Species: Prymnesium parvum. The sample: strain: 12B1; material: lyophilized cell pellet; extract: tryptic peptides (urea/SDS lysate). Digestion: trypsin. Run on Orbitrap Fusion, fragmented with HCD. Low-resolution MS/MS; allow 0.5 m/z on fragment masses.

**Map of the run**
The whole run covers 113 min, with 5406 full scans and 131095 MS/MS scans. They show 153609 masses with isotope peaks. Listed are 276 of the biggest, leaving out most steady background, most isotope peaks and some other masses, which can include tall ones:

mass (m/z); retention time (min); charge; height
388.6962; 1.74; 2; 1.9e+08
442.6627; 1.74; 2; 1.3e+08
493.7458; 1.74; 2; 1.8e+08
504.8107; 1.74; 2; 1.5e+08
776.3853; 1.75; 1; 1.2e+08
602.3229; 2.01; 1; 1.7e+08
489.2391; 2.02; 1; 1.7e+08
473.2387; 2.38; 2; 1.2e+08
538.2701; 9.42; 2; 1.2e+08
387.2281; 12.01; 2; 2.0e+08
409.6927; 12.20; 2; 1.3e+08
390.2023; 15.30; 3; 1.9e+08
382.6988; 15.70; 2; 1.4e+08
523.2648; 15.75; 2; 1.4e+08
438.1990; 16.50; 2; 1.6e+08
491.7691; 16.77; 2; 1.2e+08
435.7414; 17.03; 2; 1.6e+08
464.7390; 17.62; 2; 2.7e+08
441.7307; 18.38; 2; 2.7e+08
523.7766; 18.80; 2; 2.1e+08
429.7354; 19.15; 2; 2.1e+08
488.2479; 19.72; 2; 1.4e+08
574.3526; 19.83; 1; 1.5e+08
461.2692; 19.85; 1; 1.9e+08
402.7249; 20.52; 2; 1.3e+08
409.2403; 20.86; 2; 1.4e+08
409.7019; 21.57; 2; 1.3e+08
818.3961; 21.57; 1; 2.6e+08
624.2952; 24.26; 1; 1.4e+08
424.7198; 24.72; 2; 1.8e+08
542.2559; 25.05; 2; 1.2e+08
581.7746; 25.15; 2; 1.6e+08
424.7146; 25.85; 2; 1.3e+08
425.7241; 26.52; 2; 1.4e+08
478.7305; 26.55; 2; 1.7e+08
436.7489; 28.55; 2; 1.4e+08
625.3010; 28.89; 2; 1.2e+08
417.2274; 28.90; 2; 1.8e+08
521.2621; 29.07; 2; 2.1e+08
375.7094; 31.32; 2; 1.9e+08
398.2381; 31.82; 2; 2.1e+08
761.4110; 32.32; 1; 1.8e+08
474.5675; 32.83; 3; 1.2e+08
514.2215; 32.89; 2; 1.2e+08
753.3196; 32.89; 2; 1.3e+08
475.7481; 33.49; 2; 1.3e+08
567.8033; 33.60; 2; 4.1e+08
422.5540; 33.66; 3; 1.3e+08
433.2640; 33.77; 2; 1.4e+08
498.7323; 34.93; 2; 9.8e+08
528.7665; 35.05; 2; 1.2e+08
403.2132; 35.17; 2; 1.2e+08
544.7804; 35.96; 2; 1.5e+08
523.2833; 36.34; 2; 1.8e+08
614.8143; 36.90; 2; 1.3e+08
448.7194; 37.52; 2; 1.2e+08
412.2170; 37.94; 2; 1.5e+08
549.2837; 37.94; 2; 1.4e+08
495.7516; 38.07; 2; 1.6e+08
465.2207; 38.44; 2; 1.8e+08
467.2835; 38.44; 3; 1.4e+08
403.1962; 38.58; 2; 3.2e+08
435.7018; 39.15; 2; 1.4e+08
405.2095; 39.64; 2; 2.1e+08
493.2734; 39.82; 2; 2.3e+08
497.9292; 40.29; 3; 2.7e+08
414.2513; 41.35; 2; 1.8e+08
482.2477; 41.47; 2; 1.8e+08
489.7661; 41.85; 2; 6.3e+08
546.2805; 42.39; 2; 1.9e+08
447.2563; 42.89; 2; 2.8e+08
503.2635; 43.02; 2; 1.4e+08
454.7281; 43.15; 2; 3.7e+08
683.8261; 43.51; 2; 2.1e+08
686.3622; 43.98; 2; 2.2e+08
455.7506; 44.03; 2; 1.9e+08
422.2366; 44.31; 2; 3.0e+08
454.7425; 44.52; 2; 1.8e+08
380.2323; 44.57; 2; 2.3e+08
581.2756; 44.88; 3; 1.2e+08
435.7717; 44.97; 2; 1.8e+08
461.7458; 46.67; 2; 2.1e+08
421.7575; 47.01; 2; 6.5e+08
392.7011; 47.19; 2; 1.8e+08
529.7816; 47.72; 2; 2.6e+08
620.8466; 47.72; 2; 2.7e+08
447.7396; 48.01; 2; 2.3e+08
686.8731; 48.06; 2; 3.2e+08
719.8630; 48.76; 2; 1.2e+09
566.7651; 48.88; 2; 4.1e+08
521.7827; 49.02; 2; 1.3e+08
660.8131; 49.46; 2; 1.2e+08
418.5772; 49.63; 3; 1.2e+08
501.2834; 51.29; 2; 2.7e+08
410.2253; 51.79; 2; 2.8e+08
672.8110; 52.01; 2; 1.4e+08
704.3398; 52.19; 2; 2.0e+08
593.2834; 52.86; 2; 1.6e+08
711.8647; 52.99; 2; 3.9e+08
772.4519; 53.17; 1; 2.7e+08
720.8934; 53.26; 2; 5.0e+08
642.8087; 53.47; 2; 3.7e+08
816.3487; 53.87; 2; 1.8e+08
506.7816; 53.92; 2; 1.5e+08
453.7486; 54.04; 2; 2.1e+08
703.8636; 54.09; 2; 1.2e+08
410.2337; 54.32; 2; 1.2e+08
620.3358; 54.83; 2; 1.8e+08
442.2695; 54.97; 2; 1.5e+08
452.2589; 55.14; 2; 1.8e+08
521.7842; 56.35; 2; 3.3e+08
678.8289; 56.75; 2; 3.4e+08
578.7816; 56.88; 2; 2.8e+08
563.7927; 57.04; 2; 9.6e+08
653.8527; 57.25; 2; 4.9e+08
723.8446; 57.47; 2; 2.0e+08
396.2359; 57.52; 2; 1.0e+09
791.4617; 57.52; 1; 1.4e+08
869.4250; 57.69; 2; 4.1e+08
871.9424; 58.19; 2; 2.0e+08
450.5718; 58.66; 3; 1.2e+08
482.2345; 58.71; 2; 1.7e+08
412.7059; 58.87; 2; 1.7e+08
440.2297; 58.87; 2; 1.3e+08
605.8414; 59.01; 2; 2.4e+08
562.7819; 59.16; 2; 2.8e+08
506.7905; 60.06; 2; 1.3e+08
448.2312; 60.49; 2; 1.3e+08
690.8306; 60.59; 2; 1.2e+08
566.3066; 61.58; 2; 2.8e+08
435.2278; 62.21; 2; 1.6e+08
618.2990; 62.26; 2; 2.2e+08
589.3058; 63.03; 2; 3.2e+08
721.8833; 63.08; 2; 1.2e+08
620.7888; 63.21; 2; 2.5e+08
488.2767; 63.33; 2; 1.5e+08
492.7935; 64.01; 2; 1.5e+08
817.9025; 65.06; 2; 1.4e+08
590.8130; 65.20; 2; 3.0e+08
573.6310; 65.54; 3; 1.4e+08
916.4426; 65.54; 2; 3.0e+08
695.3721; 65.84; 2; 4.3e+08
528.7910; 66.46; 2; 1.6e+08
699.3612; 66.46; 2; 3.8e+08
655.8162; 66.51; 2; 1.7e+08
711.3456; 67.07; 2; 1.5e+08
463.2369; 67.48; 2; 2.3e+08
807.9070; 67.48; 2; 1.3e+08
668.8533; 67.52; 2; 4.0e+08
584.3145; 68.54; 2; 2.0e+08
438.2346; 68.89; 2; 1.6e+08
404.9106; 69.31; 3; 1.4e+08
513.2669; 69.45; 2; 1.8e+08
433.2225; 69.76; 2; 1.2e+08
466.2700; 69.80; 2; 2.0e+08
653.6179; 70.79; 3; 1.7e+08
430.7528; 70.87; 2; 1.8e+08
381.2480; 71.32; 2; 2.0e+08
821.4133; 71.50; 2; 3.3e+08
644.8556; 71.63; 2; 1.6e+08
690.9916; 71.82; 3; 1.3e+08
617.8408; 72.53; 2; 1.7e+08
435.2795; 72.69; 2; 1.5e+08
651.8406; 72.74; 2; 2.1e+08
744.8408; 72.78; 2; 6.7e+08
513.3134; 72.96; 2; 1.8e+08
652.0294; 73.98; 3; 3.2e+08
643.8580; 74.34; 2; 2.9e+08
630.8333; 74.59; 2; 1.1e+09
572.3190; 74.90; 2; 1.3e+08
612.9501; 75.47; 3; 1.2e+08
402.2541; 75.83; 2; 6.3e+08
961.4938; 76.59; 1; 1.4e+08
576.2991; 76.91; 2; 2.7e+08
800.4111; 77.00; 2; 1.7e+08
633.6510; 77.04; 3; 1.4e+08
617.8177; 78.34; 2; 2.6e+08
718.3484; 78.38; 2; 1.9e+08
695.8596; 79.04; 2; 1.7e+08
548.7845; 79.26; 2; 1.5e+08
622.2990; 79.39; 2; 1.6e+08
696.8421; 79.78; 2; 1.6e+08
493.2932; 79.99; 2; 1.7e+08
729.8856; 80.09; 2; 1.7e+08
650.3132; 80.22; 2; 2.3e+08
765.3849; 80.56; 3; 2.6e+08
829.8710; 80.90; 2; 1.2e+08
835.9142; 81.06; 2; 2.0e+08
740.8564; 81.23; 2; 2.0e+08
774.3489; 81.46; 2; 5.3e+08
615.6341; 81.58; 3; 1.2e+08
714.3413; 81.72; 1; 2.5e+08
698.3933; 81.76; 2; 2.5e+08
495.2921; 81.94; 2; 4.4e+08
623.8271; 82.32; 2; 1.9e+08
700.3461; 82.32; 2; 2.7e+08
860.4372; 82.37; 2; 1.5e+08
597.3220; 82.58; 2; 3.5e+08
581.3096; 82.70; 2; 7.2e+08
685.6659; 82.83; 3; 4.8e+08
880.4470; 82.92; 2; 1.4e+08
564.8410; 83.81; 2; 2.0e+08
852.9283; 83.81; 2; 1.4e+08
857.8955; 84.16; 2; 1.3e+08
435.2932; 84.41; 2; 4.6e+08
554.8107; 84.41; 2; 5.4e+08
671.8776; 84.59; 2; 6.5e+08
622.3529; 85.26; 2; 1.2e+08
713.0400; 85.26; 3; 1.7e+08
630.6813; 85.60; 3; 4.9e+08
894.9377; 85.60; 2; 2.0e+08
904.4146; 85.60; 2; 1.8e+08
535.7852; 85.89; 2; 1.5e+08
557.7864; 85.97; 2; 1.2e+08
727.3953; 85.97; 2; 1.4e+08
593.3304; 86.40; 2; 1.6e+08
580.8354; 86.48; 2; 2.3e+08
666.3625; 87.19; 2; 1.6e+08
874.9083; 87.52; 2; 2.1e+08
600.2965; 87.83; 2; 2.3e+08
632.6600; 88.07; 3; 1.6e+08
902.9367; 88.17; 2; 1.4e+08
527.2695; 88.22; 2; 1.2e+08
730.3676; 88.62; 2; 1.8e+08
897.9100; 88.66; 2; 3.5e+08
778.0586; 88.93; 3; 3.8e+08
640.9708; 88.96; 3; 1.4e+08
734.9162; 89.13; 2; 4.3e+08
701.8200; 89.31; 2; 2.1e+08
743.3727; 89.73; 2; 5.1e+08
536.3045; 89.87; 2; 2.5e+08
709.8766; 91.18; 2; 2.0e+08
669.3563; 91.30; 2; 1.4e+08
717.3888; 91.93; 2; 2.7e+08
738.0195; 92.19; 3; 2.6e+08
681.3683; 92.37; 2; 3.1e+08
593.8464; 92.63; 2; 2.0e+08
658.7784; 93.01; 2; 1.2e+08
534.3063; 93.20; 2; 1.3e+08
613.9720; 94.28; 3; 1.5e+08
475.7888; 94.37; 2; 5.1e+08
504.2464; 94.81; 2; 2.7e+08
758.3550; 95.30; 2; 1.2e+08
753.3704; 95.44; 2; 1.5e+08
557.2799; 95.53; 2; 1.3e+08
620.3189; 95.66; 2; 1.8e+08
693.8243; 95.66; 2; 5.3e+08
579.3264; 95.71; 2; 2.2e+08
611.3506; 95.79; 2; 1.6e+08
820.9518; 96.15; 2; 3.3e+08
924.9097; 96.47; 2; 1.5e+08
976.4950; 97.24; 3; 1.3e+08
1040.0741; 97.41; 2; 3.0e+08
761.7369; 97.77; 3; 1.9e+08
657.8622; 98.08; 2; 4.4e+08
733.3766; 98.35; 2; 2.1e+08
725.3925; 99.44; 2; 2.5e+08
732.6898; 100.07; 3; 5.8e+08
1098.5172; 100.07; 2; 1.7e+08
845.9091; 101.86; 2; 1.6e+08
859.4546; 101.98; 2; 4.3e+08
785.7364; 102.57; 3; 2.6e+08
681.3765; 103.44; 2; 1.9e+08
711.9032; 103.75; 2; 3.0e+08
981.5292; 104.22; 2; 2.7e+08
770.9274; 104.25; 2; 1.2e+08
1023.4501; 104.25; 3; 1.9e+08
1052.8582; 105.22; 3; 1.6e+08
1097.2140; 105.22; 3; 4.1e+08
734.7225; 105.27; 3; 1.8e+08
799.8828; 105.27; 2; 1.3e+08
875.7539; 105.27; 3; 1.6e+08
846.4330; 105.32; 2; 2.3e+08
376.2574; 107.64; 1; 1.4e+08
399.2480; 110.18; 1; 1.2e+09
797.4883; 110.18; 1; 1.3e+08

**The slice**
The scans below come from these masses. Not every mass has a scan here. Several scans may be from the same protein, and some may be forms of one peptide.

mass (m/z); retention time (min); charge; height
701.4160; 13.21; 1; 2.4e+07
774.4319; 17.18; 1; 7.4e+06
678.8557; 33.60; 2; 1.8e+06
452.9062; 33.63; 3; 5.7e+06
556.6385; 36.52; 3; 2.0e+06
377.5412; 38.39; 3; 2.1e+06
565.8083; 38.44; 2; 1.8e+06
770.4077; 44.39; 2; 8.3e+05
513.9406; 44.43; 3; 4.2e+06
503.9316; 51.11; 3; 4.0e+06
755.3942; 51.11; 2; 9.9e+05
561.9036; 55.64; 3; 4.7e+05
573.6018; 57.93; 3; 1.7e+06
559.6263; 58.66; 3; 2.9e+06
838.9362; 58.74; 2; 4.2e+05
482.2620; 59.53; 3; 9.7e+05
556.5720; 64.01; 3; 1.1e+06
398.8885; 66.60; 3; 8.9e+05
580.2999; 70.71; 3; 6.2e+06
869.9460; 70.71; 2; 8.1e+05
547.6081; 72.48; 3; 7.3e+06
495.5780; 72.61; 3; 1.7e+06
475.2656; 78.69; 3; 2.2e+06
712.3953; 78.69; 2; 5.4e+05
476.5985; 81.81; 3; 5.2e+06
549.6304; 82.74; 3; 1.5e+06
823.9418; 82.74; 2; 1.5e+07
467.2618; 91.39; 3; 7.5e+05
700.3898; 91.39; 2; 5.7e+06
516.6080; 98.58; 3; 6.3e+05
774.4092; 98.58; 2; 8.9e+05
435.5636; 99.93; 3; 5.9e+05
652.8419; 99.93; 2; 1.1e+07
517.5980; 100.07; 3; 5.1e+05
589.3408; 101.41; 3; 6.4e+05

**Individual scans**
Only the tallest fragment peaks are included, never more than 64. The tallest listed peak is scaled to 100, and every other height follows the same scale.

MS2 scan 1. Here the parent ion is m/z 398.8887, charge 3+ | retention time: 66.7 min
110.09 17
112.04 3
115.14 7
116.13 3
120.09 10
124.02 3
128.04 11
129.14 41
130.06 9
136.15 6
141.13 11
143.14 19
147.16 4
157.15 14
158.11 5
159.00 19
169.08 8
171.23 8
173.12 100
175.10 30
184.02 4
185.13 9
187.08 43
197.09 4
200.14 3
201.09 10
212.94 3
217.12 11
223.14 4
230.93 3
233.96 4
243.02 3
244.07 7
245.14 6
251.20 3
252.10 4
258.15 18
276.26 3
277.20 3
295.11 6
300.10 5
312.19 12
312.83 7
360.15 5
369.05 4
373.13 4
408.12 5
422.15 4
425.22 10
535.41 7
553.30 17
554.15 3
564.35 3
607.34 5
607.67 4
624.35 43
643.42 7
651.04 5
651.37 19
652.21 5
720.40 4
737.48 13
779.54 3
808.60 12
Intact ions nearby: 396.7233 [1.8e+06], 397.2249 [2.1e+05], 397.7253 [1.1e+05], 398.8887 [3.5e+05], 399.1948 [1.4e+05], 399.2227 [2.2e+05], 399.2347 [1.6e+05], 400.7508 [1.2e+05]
Explained peaks: 175.10: y1 +R; 312.19: y2 +H; 425.22: y3 +L; 553.30: y4 +Q; 624.35: y5 +A; 737.48: y6 +L; 808.60: y7 +A; 201.09: b2 +SI; 258.15: b3 +G; 157.15: y1-H2O; 295.11: y2-NH3; 173.12: a2; 110.09: Imm-H; 554.15: y4 iso1
Proposed sequence: SIGEALAQLHR (99%)
Source protein: Aminoglycoside phosphotransferase domain-containing protein (AB1Y20_002121, A0AB34J719)

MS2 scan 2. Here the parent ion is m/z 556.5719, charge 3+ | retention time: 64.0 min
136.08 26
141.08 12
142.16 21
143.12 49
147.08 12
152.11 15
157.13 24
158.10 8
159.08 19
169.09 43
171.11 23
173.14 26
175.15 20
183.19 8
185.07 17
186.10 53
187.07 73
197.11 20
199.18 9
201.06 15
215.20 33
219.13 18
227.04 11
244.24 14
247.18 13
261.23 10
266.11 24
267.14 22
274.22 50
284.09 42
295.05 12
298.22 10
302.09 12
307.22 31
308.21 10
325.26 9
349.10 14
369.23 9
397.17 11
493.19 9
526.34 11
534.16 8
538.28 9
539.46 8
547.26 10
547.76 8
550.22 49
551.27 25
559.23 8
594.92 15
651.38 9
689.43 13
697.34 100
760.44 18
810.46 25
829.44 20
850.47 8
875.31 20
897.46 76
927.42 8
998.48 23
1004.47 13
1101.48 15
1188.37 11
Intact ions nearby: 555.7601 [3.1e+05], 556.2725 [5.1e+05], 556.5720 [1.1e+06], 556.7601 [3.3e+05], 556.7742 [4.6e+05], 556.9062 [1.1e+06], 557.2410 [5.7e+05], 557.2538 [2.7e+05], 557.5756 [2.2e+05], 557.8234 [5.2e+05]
Explained peaks: 175.15: y1 +R; 274.22: y2 +V; 526.34: y4 +HD; 760.44: y6 +YA; 875.31: y7 +D; 1004.47: y8 +E; 1101.48: y9 +P; 1188.37: y10 +S; 594.92: y10^2; 186.10: b2 +GQ; 349.10: b3 +Y; 284.09: b5^2 +MS; 157.13: y1-H2O; 169.09: b2-NH3; 397.17: b7^2 or y10^3; 136.08: Imm-Y
Proposed sequence: GQYMSPEDYAHDVR (99%)
Source protein: Bromo domain-containing protein (AB1Y20_002754, A0AB34JBA4)

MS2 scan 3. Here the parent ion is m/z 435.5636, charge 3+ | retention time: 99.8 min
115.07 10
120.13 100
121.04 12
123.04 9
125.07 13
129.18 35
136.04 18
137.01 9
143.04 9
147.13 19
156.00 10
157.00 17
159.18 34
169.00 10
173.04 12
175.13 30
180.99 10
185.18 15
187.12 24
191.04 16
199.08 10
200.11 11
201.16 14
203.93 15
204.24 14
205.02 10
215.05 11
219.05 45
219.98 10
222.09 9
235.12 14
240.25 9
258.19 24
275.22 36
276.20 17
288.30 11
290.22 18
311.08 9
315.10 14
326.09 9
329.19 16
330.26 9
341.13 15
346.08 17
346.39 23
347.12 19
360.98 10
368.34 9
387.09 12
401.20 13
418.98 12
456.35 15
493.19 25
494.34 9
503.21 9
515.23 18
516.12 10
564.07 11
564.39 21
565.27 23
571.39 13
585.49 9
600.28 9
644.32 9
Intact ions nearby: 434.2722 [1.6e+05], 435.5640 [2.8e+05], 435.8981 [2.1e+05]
Explained peaks: 147.13: y1 +K; 204.24: y2 +G; 275.22: y3 +A; 564.39: y6 +AFA; 187.12: b2 +AD; 387.09: b4 +AE; 515.23: b5 +Q; 129.18: y1-H2O; 329.19: y4-NH3; 159.18: a2; 120.13: Imm-F
Proposed sequence: ADAEQLLAFAAGK (99%)
Source protein: Uncharacterized protein (AB1Y20_002822, A0AB34JBV4)

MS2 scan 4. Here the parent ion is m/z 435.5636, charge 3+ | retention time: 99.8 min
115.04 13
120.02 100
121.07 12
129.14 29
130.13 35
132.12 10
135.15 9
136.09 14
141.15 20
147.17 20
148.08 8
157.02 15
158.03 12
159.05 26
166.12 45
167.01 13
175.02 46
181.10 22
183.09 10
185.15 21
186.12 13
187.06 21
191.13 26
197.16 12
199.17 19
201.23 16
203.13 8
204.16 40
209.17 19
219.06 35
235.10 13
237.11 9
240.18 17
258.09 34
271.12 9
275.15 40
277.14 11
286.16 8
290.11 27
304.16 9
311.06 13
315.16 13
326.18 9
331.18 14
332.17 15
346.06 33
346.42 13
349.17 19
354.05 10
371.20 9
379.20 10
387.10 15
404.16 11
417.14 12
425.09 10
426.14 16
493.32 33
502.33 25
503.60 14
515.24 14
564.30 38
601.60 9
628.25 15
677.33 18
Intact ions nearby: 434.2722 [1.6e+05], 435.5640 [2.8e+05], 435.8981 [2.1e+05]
Same precursor as scan 3 and at about the same time. Shared peaks include that scan's b2, b4, b5, y1, y2, y3 and y6.
Explained peaks: 147.17: y1 +K; 204.16: y2 +G; 275.15: y3 +A; 346.06: y4 +A; 493.32: y5 +F; 564.30: y6 +A; 677.33: y7 +L; 187.06: b2 +AD; 258.09: b3 +A; 387.10: b4 +E; 515.24: b5 +Q; 628.25: b6 +L; 371.20: b7^2 +L; 159.05: a2; 120.02: Imm-F
Proposed sequence: ADAEQLLAFAAGK (99%)
Source protein: Uncharacterized protein (AB1Y20_002822, A0AB34JBV4)

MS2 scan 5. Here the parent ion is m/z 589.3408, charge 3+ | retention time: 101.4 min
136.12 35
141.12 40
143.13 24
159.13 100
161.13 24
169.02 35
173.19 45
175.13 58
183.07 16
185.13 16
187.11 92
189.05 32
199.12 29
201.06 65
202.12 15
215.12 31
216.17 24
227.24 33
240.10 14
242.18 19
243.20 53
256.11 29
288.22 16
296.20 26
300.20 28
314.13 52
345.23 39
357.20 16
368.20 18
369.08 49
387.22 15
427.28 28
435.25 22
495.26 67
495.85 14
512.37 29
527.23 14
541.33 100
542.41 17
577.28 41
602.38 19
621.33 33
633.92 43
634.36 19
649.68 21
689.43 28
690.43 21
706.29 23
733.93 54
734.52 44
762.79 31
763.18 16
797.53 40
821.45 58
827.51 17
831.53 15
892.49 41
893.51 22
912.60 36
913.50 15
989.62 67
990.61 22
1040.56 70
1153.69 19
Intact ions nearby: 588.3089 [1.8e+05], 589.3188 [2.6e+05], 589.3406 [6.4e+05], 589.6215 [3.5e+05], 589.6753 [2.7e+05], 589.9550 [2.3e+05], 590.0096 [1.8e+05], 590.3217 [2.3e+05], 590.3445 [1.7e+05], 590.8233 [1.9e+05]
Explained peaks: 175.13: y1 +R; 288.22: y2 +L; 345.23: y3 +G; 173.19: y3^2; 541.33: y5 +PV; 797.53: y7 +QK; 912.60: y8 +D; 1040.56: y9 +Q; 1153.69: y10 +L; 577.28: y10^2; 633.92: y11^2 +L; 733.93: y13^2 +SL; 187.11: b2 +DA; 300.20: b3 +L; 387.22: b4 +S; 427.28: y4-NH3; 169.02: b2-H2O; 159.13: a2; 542.41: y5 iso1; 913.50: y8 iso1
Proposed sequence: DALSLLLQDQKPVGLR (99%)
Source protein: Uncharacterized protein (AB1Y20_020066, A0AB34JWW5)

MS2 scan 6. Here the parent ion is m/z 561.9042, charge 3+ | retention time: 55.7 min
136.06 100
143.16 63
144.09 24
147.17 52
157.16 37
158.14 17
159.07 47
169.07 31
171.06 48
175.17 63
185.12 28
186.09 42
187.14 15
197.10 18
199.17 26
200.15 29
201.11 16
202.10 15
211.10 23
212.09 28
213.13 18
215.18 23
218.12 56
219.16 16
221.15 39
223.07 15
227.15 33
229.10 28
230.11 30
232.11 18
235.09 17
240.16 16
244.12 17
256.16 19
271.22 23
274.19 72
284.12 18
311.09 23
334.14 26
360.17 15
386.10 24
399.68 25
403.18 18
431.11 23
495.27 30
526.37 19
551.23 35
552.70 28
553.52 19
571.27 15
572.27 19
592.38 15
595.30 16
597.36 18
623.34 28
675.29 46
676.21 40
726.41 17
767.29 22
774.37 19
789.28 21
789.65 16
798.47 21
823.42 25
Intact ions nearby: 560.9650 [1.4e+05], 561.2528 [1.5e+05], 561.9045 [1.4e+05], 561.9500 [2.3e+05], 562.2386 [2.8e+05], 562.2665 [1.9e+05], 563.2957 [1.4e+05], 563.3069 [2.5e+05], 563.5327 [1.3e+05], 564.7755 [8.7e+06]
Against scan 2, the neutral mass is about 16.00 Da heavier. Recurring here: that scan's b2, y1, y2 and y4.
Explained peaks: 175.17: y1 +R; 274.19: y2 +V; 526.37: y4 +HD; 597.36: y5 +A; 551.23: y9^2; 186.09: b2 +GQ; 157.16: y1-H2O; 256.16: y2-H2O; 136.06: Imm-Y
Proposed sequence: GQYM[Oxidation]SPEDYAHDVR (90%)
Source protein: Bromo domain-containing protein (AB1Y20_002754, A0AB34JBA4)

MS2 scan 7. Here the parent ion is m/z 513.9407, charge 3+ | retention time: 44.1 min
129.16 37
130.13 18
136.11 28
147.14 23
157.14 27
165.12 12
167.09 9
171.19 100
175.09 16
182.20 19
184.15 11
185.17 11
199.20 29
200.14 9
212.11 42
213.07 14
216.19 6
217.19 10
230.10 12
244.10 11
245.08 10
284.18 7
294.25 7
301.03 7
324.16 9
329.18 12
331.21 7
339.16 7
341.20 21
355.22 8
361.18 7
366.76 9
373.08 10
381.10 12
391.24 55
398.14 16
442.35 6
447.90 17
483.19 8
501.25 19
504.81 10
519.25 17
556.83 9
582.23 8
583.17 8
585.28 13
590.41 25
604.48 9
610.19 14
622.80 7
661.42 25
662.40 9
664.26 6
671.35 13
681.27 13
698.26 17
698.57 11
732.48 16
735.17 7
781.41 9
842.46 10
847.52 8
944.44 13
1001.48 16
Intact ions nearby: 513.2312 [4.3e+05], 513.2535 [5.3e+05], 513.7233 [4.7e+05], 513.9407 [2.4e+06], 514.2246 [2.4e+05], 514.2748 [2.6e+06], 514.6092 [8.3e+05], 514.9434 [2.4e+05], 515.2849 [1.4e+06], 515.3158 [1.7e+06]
Explained peaks: 147.14: y1 +K; 294.25: y2 +F; 391.24: y3 +P; 519.25: y4 +K; 590.41: y5 +A; 661.42: y6 +A; 331.21: y6^2; 732.48: y7 +A; 366.76: y7^2; 847.52: y8 +D; 944.44: y9 +P; 1001.48: y10 +G; 622.80: y12^2 +NE; 671.35: y13^2 +P; 199.20: b2 +VV; 129.16: y1-H2O; 171.19: a2; 501.25: y10^2 or y4-H2O; 662.40: y6 iso1
Proposed sequence: VVPNEGPDAAAKPFK (99%)
Source protein: Acetyltransferase component of pyruvate dehydrogenase complex (AB1Y20_005809, A0AB34J0U7)

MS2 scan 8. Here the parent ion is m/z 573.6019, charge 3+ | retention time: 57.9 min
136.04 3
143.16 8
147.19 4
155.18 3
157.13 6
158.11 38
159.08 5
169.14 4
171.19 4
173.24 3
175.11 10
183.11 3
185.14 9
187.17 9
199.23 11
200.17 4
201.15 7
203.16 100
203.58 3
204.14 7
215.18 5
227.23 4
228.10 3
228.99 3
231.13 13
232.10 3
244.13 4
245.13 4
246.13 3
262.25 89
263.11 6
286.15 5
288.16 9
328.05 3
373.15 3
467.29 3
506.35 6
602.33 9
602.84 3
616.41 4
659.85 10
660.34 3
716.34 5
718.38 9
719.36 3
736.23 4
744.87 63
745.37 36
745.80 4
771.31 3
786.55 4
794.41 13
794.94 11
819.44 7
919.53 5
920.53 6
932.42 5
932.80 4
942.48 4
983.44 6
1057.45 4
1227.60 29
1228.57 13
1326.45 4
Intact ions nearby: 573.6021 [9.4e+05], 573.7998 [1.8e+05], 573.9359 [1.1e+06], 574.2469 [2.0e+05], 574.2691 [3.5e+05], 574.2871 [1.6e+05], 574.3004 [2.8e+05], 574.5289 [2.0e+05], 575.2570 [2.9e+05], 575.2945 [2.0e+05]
Explained peaks: 175.11: y1 +R; 262.25: y2 +S; 506.35: y4 +ED; 718.38: y6 +PD; 602.33: y10^2; 659.85: y11^2 +D; 716.34: y12^2 +L; 744.87: y13^2 +G; 794.41: y14^2 +V; 231.13: b2 +MV; 288.16: b3 +G; 157.13: y1-H2O; 158.11: y1-NH3; 244.13: y2-H2O; 203.16: a2; 719.36: y6 iso1
Proposed sequence: MVGLDETVRPDEDSR (99%)
Source protein: EIPR1-like beta-propeller domain-containing protein (AB1Y20_018948, A0AB34JTY8)

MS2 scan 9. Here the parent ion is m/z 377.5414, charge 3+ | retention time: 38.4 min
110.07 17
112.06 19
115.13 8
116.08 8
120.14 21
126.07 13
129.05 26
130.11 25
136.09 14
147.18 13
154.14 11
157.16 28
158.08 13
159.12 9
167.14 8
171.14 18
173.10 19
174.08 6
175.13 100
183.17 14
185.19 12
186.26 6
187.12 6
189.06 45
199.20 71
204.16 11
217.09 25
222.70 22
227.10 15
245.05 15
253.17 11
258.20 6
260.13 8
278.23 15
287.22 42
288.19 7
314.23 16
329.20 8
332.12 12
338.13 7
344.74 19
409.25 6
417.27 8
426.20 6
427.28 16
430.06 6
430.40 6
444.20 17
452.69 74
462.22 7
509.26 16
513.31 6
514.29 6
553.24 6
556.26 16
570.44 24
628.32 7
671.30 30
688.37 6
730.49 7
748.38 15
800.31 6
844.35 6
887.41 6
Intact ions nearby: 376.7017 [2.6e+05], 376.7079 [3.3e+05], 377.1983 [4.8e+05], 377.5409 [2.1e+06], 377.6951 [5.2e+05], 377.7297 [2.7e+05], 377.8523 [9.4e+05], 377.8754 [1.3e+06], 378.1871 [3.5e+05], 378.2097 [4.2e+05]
Explained peaks: 175.13: y1 +R; 444.20: y3 +IR; 287.22: y4^2 +E; 688.37: y5 +D; 409.25: y6^2 +E; 452.69: y7^2 +S; 509.26: y8^2 +I; 227.10: b2 +LI; 314.23: b3 +S; 800.31: b7; 427.28: y3-NH3; 887.41: y7-NH3; 199.20: a2
Proposed sequence: LISEDEIRR (99%)
Source protein: Uncharacterized protein (AB1Y20_015113, A0AB34JXK4)

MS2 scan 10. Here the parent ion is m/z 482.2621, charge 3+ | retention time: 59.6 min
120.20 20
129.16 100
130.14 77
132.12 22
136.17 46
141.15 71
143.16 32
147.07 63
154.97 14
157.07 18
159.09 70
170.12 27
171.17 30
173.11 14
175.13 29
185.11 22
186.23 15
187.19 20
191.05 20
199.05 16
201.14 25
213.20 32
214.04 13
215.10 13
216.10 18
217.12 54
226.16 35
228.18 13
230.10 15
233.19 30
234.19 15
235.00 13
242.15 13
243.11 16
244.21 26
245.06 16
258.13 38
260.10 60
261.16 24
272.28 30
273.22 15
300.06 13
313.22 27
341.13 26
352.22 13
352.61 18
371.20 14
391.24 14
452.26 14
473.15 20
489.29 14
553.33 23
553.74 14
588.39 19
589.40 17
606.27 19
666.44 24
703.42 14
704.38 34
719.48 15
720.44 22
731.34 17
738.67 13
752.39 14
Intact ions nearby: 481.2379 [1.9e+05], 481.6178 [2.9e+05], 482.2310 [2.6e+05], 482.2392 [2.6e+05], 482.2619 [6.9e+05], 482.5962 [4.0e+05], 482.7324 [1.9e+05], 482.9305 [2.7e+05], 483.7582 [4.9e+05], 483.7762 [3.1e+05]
Explained peaks: nothing assigned
Proposed sequence: no reliable match

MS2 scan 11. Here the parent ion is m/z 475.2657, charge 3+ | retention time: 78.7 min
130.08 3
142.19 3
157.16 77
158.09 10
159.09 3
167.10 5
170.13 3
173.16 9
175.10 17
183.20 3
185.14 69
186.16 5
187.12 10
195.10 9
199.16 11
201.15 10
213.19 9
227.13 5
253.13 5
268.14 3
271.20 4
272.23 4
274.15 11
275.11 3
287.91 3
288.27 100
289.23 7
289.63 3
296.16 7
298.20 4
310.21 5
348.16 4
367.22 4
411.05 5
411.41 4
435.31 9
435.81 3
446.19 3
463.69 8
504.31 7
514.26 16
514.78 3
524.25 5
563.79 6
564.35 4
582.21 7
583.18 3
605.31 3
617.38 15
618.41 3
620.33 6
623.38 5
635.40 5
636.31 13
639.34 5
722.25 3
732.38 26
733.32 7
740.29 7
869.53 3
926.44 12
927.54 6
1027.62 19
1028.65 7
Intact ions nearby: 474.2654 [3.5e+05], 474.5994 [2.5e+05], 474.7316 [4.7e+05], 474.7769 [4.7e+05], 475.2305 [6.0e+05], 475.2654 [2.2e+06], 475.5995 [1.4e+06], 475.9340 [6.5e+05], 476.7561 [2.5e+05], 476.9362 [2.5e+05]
Explained peaks: 175.10: y1 +R; 288.27: y2 +L; 504.31: y4 +TD; 617.38: y5 +L; 732.38: y6 +D; 869.53: y7 +H; 435.31: y7^2; 926.44: y8 +G; 463.69: y8^2; 1027.62: y9 +T; 514.26: y9^2; 563.79: y10^2 +V; 620.33: y11^2 +L; 185.14: b2 +AL; 298.20: b3 +L; 199.16: b4^2 +V; 271.20: y2-NH3; 167.10: b2-H2O; 157.16: a2 or y1-H2O; 618.41: y5 iso1; 733.32: y6 iso1; 927.54: y8 iso1; 1028.65: y9 iso1
Proposed sequence: ALLVTGHDLTDLR (99%)
Source protein: Hydroxylamine reductase (AB1Y20_016889, A0AB34IBF6)

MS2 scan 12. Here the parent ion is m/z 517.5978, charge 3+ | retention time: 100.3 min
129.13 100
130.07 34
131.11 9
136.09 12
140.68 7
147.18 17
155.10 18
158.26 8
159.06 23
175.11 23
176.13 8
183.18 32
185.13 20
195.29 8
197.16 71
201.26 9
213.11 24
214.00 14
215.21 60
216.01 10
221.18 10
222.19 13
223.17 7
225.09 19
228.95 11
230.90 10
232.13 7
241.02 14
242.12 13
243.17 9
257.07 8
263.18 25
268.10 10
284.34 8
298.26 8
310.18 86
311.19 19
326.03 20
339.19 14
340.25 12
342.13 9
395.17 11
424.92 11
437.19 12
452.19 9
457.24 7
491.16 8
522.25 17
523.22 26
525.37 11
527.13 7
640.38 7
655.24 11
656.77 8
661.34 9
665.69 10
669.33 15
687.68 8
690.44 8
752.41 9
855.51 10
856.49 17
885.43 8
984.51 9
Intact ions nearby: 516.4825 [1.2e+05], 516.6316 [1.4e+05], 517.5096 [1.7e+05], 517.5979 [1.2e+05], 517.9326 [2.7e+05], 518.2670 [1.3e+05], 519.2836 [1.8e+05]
Explained peaks: 147.18: y1 +K; 310.18: y2 +Y; 213.11: y3^2 +D; 522.25: y4 +P; 669.33: y5 +F; 855.51: y6 +W; 655.24: y10^2; 129.13: y1-H2O; 225.09: b2-H2O; 215.21: a2; 437.19: b4-H2O or y10^3; 136.09: Imm-Y; 159.06: Imm-W
Proposed sequence: EIDPIKWFPDYK (95%)
Source protein: Uncharacterized protein (AB1Y20_003966, A0AB34J8I8)

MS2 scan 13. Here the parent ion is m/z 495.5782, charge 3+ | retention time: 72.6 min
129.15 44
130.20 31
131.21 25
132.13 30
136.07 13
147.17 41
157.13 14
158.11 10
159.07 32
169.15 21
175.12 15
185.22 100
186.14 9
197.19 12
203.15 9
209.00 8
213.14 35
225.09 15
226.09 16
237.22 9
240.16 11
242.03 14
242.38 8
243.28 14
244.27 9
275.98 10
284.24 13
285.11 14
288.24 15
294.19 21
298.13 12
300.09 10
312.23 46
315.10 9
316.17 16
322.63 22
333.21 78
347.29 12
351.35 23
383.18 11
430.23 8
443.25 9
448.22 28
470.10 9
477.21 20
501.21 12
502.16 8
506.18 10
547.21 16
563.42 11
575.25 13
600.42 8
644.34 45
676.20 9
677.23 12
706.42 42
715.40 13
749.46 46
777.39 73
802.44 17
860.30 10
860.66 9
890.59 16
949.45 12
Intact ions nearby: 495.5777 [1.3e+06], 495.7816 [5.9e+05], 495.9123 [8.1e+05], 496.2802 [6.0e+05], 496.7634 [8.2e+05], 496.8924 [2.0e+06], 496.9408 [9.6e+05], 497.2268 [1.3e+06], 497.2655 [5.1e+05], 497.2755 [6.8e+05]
Explained peaks: 147.17: y1 +K; 333.21: y2 +W; 448.22: y3 +D; 547.21: y4 +V; 644.34: y5 +P; 715.40: y6 +A; 802.44: y7 +S; 949.45: y8 +F; 300.09: b3 +NQG; 129.15: y1-H2O; 316.17: y2-NH3; 430.23: y3-H2O; 226.09: b2-NH3; 159.07: Imm-W
Proposed sequence: NQGVHFSAPVDWK (99%)
Source protein: Bromo domain-containing protein (AB1Y20_002754, A0AB34JBA4)

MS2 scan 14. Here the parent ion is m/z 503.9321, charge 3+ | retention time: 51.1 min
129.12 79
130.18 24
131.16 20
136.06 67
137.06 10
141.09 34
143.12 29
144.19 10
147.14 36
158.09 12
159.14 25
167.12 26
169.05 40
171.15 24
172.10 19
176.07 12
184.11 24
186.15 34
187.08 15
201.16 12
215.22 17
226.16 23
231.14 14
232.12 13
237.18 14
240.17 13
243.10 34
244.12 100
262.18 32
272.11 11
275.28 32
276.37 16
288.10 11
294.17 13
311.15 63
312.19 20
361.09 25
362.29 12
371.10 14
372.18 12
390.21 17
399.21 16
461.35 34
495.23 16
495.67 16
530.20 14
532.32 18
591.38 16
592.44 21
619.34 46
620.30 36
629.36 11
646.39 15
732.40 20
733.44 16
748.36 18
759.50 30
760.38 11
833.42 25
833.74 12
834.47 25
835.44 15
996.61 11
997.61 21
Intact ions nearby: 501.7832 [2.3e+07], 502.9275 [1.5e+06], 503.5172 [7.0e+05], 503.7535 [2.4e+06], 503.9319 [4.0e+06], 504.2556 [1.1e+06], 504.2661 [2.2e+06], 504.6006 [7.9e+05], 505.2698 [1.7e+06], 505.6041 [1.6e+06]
Explained peaks: 147.14: y1 +K; 275.28: y2 +K; 461.35: y4 +AD; 231.14: y4^2; 532.32: y5 +A; 619.34: y6 +S; 732.40: y7 +L; 833.42: y8 +T; 996.61: y9 +Y; 186.15: b2 +AN; 243.10: b3 +G; 129.12: y1-H2O; 169.05: b2-NH3; 226.16: b3-NH3; 158.09: a2; 215.22: a3; 136.06: Imm-Y
Proposed sequence: ANGLGTYTLSAADKK (99%)
Source protein: Uncharacterized protein (AB1Y20_015426, A0AB34JYC4)

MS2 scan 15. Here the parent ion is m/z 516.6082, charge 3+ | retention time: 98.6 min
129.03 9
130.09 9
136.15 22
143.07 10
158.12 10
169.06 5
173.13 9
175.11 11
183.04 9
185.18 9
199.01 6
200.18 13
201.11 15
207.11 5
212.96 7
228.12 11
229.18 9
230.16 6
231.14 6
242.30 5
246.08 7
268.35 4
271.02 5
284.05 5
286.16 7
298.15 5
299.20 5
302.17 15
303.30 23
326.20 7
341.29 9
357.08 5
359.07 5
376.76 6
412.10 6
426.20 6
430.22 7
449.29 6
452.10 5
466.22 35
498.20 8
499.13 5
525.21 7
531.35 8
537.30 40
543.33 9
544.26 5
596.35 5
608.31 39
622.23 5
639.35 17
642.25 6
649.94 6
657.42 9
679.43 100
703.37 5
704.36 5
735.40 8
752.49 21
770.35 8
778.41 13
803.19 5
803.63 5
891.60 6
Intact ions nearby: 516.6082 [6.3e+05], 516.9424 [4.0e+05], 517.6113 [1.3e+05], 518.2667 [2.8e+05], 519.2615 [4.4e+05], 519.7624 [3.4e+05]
Explained peaks: 175.11: y1 +R; 246.08: y2 +A; 303.30: y3 +G; 466.22: y4 +Y; 537.30: y5 +A; 608.31: y6 +A; 679.43: y7 +A; 778.41: y8 +V; 891.60: y9 +L; 129.03: b2 +GA; 359.07: b4 +TE; 430.22: b5 +A; 543.33: b6 +I; 657.42: b7 +N; 770.35: b8 +L; 158.12: y1-NH3; 228.12: y2-H2O; 286.16: y3-NH3; 639.35: b7-H2O; 136.15: Imm-Y
Proposed sequence: GATEAINLVAAAYGAR (99%)
Source protein: cysteine desulfurase (AB1Y20_012386, A0AB34IPJ2)

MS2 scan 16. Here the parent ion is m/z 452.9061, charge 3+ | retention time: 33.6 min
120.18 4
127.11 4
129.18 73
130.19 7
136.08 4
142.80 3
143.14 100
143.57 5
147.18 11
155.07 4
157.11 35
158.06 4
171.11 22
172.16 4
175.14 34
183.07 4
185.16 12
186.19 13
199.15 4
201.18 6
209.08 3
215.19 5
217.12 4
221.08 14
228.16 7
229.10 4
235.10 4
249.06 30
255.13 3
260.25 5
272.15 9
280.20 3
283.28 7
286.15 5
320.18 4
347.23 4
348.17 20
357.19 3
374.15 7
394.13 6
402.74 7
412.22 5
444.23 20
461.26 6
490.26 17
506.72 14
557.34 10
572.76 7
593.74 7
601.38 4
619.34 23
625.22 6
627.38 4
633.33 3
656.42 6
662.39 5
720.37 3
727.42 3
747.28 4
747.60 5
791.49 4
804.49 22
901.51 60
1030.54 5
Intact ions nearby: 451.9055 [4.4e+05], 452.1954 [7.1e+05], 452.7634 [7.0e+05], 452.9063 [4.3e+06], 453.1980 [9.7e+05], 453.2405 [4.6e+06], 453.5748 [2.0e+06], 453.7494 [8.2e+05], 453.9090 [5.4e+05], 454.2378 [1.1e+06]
Explained peaks: 175.14: y1 +R; 490.26: y4 +SID; 619.34: y5 +E; 374.15: y6^2 +K; 804.49: y7 +G; 402.74: y7^2; 901.51: y8 +P; 1030.54: y9 +E; 593.74: y11^2 +GV; 171.11: b2 +AV; 228.16: b3 +G; 157.11: y1-H2O; 272.15: y2-H2O; 601.38: y5-H2O; 506.72: y9-H2O^2; 143.14: a2
Proposed sequence: AVGVEPGKESIDR (99%)
Source protein: Uncharacterized protein (AB1Y20_002822, A0AB34JBV4)

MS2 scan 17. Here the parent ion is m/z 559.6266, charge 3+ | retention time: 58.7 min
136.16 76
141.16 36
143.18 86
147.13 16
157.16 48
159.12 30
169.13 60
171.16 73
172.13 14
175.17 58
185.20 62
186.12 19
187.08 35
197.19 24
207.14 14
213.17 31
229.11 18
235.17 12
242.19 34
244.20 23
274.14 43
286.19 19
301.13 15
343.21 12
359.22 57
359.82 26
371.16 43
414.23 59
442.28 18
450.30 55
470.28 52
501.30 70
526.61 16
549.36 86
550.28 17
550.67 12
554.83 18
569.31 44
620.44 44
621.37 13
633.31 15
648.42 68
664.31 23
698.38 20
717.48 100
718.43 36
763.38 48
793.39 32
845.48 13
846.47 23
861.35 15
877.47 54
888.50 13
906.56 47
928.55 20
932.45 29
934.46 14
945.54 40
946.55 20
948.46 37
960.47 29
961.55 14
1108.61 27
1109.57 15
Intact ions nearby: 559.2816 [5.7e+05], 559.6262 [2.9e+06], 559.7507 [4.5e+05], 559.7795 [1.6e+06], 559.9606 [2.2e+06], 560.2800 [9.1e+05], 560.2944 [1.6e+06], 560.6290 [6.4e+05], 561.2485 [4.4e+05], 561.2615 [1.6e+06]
Explained peaks: 175.17: y1 +R; 450.30: y3 +FK; 549.36: y4 +V; 620.44: y5 +A; 717.48: y6 +P; 359.22: y6^2; 888.50: y8 +GN; 945.54: y9 +G; 1108.61: y10 +Y; 554.83: y10^2; 197.19: b2 +VP; 470.28: b5 +SGE; 569.31: b6 +V; 846.47: b9 +YGG; 960.47: b10 +N; 157.16: y1-H2O; 286.19: y2-NH3; 928.55: y9-NH3; 169.13: a2; 442.28: a5; 136.16: Imm-Y; 550.28: y4 iso1; 621.37: y5 iso1; 718.43: y6 iso1; 946.55: y9 iso1; 961.55: b10 iso1; 1109.57: y10 iso1
Proposed sequence: VPSGEVYGGNPAVFKR (99%)
Source protein: Gamma carbonic anhydrase (AB1Y20_008146, A0AB34IU48)

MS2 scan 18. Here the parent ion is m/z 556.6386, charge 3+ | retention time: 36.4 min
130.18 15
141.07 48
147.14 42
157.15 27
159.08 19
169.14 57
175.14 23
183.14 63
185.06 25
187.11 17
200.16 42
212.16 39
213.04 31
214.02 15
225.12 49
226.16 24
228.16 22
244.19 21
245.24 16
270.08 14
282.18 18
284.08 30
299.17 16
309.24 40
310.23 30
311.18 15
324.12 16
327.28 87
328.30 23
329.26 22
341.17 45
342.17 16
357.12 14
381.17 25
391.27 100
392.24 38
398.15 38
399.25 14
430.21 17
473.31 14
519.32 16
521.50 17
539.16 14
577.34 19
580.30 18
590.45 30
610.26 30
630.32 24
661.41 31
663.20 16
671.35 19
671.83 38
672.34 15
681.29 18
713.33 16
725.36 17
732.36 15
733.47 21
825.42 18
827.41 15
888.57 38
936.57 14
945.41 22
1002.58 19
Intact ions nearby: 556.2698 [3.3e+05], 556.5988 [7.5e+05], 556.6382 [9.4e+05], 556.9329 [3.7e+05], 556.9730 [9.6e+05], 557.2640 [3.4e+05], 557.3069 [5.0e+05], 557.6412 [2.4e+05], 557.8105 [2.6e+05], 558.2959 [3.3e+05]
Relative to scan 7, this peptide measures about 128.09 Da heavier. Shared peaks include that scan's y1, y3, y4, y5, y6, y7 and y13^2. Shifted by that mass: scan 7's b2 to 327.28 (b3 here).
Explained peaks: 147.14: y1 +K; 391.27: y3 +PF; 519.32: y4 +K; 590.45: y5 +A; 661.41: y6 +A; 732.36: y7 +A; 671.83: y13^2; 228.16: b2 +KV; 327.28: b3 +V; 936.57: b9; 309.24: b3-H2O; 200.16: a2; 392.24: y3 iso1
Proposed sequence: KVVPNEGPDAAAKPFK (99%)
Source protein: Acetyltransferase component of pyruvate dehydrogenase complex (AB1Y20_005809, A0AB34J0U7)

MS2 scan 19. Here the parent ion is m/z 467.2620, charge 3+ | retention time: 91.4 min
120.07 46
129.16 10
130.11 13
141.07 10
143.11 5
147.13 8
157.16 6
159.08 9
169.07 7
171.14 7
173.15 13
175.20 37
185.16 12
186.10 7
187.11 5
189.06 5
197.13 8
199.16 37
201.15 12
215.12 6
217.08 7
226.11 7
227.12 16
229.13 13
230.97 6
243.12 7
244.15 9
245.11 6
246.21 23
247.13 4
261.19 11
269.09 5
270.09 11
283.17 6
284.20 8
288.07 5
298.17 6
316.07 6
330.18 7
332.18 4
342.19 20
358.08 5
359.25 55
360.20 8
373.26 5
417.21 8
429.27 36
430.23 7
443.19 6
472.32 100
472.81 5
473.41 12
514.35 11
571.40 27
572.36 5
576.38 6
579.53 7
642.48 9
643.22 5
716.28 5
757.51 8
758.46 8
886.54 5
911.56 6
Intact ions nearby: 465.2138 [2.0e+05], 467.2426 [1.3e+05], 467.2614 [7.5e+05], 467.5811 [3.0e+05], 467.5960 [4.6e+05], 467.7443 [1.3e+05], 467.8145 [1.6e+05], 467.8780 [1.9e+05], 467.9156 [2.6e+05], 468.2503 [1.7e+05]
Explained peaks: 175.20: y1 +R; 246.21: y2 +A; 359.25: y3 +L; 472.32: y4 +L; 571.40: y5 +V; 642.48: y6 +A; 757.51: y7 +D; 886.54: y8 +E; 227.12: b2 +LL; 342.19: b3 +D; 443.19: b4 +T; 514.35: b5 +A; 157.16: y1-H2O; 229.13: y2-NH3; 199.16: a2; 360.20: y3 iso1; 572.36: y5 iso1
Proposed sequence: LLDTAEDAVLLAR (99%)
Source protein: NADH dehydrogenase (AB1Y20_017189, A0AB34ICW0)

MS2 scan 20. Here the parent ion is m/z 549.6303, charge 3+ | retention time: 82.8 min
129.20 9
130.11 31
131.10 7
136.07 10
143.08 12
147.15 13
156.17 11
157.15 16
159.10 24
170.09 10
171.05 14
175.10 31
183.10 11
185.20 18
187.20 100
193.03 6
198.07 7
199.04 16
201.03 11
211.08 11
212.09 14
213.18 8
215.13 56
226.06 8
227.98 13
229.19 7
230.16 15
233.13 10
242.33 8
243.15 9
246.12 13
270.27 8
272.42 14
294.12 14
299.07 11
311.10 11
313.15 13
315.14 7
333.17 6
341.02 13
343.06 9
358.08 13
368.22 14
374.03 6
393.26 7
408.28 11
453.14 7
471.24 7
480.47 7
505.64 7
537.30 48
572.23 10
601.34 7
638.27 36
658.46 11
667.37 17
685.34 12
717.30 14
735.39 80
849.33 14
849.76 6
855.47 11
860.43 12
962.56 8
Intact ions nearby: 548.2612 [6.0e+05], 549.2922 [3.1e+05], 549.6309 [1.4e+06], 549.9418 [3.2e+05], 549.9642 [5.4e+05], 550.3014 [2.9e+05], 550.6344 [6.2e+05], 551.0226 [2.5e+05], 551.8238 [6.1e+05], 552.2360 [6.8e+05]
Explained peaks: 175.10: y1 +R; 246.12: y2 +A; 333.17: y3 +S; 537.30: y5 +GF; 638.27: y6 +T; 735.39: y7 +P; 368.22: y7^2; 849.33: y8 +N; 962.56: y9 +I; 215.13: b2 +TI; 685.34: b7; 315.14: y3-H2O; 198.07: b2-NH3; 667.37: b7-H2O; 187.20: a2; 717.30: y7-H2O or y14^2
Proposed sequence: TIIQSAAINPTGFSAR (99%)
Source protein: Gamma carbonic anhydrase (AB1Y20_008146, A0AB34IU48)

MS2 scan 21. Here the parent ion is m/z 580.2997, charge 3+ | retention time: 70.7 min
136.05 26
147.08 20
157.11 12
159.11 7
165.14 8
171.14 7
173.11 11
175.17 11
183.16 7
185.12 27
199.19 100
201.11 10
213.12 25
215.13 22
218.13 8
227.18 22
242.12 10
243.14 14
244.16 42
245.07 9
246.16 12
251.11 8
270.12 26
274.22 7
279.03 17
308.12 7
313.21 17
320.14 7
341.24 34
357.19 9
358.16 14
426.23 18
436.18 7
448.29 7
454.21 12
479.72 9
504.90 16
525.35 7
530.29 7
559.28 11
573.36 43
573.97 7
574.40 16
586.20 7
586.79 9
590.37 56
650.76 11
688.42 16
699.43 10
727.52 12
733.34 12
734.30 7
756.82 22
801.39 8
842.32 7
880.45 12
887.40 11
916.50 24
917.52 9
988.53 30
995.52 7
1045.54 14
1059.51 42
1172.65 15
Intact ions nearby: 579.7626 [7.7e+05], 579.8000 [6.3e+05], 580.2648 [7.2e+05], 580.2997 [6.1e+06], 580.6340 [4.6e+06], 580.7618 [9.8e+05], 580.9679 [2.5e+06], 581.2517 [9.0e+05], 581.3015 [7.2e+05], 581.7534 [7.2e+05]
Explained peaks: 147.08: y1 +K; 218.13: y2 +A; 590.37: y6; 727.52: y7 +H; 887.40: y8 +C[Carbamidomethyl]; 988.53: y9 +T; 1059.51: y10 +A; 530.29: y10^2; 1172.65: y11 +L; 586.79: y11^2; 650.76: y13^2 +GA; 756.82: y15^2 +PD; 227.18: b2 +LI; 201.11: y2-NH3; 573.36: y6-NH3; 699.43: y14-H2O^2; 199.19: a2
Proposed sequence: LIPDGALATC[Carbamidomethyl]HPGFAAK (99%)
Source protein: DJ-1/PfpI domain-containing protein (AB1Y20_013795, A0AB34IGT6)

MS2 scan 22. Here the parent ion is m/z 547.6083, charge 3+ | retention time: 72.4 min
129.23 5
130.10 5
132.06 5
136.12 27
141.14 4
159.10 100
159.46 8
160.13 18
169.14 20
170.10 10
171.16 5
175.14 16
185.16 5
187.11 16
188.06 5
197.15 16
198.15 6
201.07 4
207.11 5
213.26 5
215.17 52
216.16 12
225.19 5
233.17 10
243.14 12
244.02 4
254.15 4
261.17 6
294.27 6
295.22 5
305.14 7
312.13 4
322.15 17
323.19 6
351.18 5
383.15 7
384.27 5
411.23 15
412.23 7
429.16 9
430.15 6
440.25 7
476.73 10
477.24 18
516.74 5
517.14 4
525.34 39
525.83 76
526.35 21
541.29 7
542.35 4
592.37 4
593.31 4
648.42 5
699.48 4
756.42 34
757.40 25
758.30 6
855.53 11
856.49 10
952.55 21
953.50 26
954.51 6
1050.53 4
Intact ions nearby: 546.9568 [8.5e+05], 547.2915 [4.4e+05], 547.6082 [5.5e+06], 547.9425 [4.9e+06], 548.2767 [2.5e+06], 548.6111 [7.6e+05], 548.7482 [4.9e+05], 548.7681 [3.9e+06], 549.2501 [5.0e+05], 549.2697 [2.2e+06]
Explained peaks: 175.14: y1 +R; 312.13: y2 +H; 383.15: y3 +A; 440.25: y4 +G; 541.29: y5 +T; 699.48: y7 +GT; 855.53: y9 +VG; 952.55: y10 +P; 477.24: y10^2; 525.34: y11^2 +P; 243.14: b2 +EL; 429.16: b3 +W; 294.27: y2-H2O; 225.19: b2-H2O; 411.23: b3-H2O; 215.17: a2; 756.42: y8 or y14^2; 136.12: Imm-Y; 159.10: Imm-W
Proposed sequence: ELWYPPVGGTTGAHR (99%)
Source protein: Uncharacterized protein (AB1Y20_015150, A0AB34JZJ6)

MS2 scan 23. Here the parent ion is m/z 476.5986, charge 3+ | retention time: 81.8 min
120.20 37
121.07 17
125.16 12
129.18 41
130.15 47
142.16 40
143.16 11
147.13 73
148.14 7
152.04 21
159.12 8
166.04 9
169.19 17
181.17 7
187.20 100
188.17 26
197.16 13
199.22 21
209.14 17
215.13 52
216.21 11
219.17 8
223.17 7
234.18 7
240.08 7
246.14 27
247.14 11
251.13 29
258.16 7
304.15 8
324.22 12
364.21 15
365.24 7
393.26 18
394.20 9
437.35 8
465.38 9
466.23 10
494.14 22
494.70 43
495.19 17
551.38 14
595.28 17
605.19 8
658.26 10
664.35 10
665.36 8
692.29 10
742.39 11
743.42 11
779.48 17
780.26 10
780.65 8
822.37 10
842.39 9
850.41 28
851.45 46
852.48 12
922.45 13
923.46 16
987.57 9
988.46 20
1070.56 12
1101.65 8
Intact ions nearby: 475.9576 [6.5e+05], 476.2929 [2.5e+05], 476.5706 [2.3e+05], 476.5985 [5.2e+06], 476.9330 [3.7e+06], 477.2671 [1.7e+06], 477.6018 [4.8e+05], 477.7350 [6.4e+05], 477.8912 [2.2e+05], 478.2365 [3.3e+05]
Explained peaks: 147.13: y1 +K; 246.14: y2 +V; 393.26: y3 +F; 664.35: y6 +AAE; 779.48: y7 +D; 850.41: y8 +A; 987.57: y9 +H; 494.70: y9^2; 215.13: b2 +LT; 129.18: y1-H2O; 187.20: a2; 197.16: b2-H2O or y3^2; 120.20: Imm-F
Proposed sequence: LTLLHADAAEFVK (99%)
Source protein: PABS domain-containing protein (AB1Y20_012565, A0AB34IJR8)

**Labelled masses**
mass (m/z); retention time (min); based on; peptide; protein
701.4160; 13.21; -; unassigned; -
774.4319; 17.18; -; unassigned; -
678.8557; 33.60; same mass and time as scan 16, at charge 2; AVGVEPGKESIDR; Uncharacterized protein (A0AB34JBV4)
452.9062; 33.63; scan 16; AVGVEPGKESIDR; Uncharacterized protein (A0AB34JBV4)
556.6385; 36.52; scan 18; KVVPNEGPDAAAKPFK; Acetyltransferase component of pyruvate dehydrogenase complex (A0AB34J0U7)
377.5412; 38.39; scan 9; LISEDEIRR; Uncharacterized protein (A0AB34JXK4)
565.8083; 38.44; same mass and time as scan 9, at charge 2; LISEDEIRR; Uncharacterized protein (A0AB34JXK4)
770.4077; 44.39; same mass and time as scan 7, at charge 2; VVPNEGPDAAAKPFK; Acetyltransferase component of pyruvate dehydrogenase complex (A0AB34J0U7)
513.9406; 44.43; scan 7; VVPNEGPDAAAKPFK; Acetyltransferase component of pyruvate dehydrogenase complex (A0AB34J0U7)
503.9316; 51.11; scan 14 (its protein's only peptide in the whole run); ANGLGTYTLSAADKK; Uncharacterized protein (A0AB34JYC4) (rests on one peptide)
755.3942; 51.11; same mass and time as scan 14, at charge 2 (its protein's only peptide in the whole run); ANGLGTYTLSAADKK; Uncharacterized protein (A0AB34JYC4) (rests on one peptide)
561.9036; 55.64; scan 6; GQYM[Oxidation]SPEDYAHDVR; Bromo domain-containing protein (A0AB34JBA4)
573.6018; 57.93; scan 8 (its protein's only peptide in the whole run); MVGLDETVRPDEDSR; EIPR1-like beta-propeller domain-containing protein (A0AB34JTY8) (rests on one peptide)
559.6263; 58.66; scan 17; VPSGEVYGGNPAVFKR; Gamma carbonic anhydrase (A0AB34IU48)
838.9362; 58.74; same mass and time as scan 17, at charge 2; VPSGEVYGGNPAVFKR; Gamma carbonic anhydrase (A0AB34IU48)
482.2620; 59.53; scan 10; unassigned; -
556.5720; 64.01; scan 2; GQYMSPEDYAHDVR; Bromo domain-containing protein (A0AB34JBA4)
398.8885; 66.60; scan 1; SIGEALAQLHR; Aminoglycoside phosphotransferase domain-containing protein (A0AB34J719)
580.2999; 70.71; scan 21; LIPDGALATC[Carbamidomethyl]HPGFAAK; DJ-1/PfpI domain-containing protein (A0AB34IGT6)
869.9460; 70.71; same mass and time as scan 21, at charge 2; LIPDGALATC[Carbamidomethyl]HPGFAAK; DJ-1/PfpI domain-containing protein (A0AB34IGT6)
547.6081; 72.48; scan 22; ELWYPPVGGTTGAHR; Uncharacterized protein (A0AB34JZJ6)
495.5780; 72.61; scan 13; NQGVHFSAPVDWK; Bromo domain-containing protein (A0AB34JBA4)
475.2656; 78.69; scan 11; ALLVTGHDLTDLR; Hydroxylamine reductase (A0AB34IBF6)
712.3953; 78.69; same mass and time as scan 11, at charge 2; ALLVTGHDLTDLR; Hydroxylamine reductase (A0AB34IBF6)
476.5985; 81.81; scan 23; LTLLHADAAEFVK; PABS domain-containing protein (A0AB34IJR8)
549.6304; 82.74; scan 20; TIIQSAAINPTGFSAR; Gamma carbonic anhydrase (A0AB34IU48)
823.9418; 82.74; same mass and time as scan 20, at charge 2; TIIQSAAINPTGFSAR; Gamma carbonic anhydrase (A0AB34IU48)
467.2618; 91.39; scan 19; LLDTAEDAVLLAR; NADH dehydrogenase (A0AB34ICW0)
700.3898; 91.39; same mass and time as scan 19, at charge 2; LLDTAEDAVLLAR; NADH dehydrogenase (A0AB34ICW0)
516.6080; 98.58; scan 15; GATEAINLVAAAYGAR; cysteine desulfurase (A0AB34IPJ2)
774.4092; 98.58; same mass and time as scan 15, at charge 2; GATEAINLVAAAYGAR; cysteine desulfurase (A0AB34IPJ2)
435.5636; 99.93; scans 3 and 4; ADAEQLLAFAAGK; Uncharacterized protein (A0AB34JBV4)
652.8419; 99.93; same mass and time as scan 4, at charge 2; ADAEQLLAFAAGK; Uncharacterized protein (A0AB34JBV4)
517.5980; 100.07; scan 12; EIDPIKWFPDYK; Uncharacterized protein (A0AB34J8I8)
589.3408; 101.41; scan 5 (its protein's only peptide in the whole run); DALSLLLQDQKPVGLR; Uncharacterized protein (A0AB34JWW5) (rests on one peptide)

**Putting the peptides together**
- Scans 2, 6 and 13: 2 peptides of Bromo domain-containing protein (AB1Y20_002754, A0AB34JBA4). These scans cover residues 83-95 and 237-250 of its 377 residues.
- Scans 3, 4 and 16: 2 peptides of Uncharacterized protein (AB1Y20_002822, A0AB34JBV4). These scans cover residues 126-138 and 173-185 of its 258 residues.
- Scans 7 and 18: 2 peptides of Acetyltransferase component of pyruvate dehydrogenase complex (AB1Y20_005809, A0AB34J0U7). These scans cover residues 433-448 of its 488 residues.
- Scans 17 and 20: 2 peptides of Gamma carbonic anhydrase (AB1Y20_008146, A0AB34IU48). These scans cover residues 117-132 and 188-203 of its 252 residues.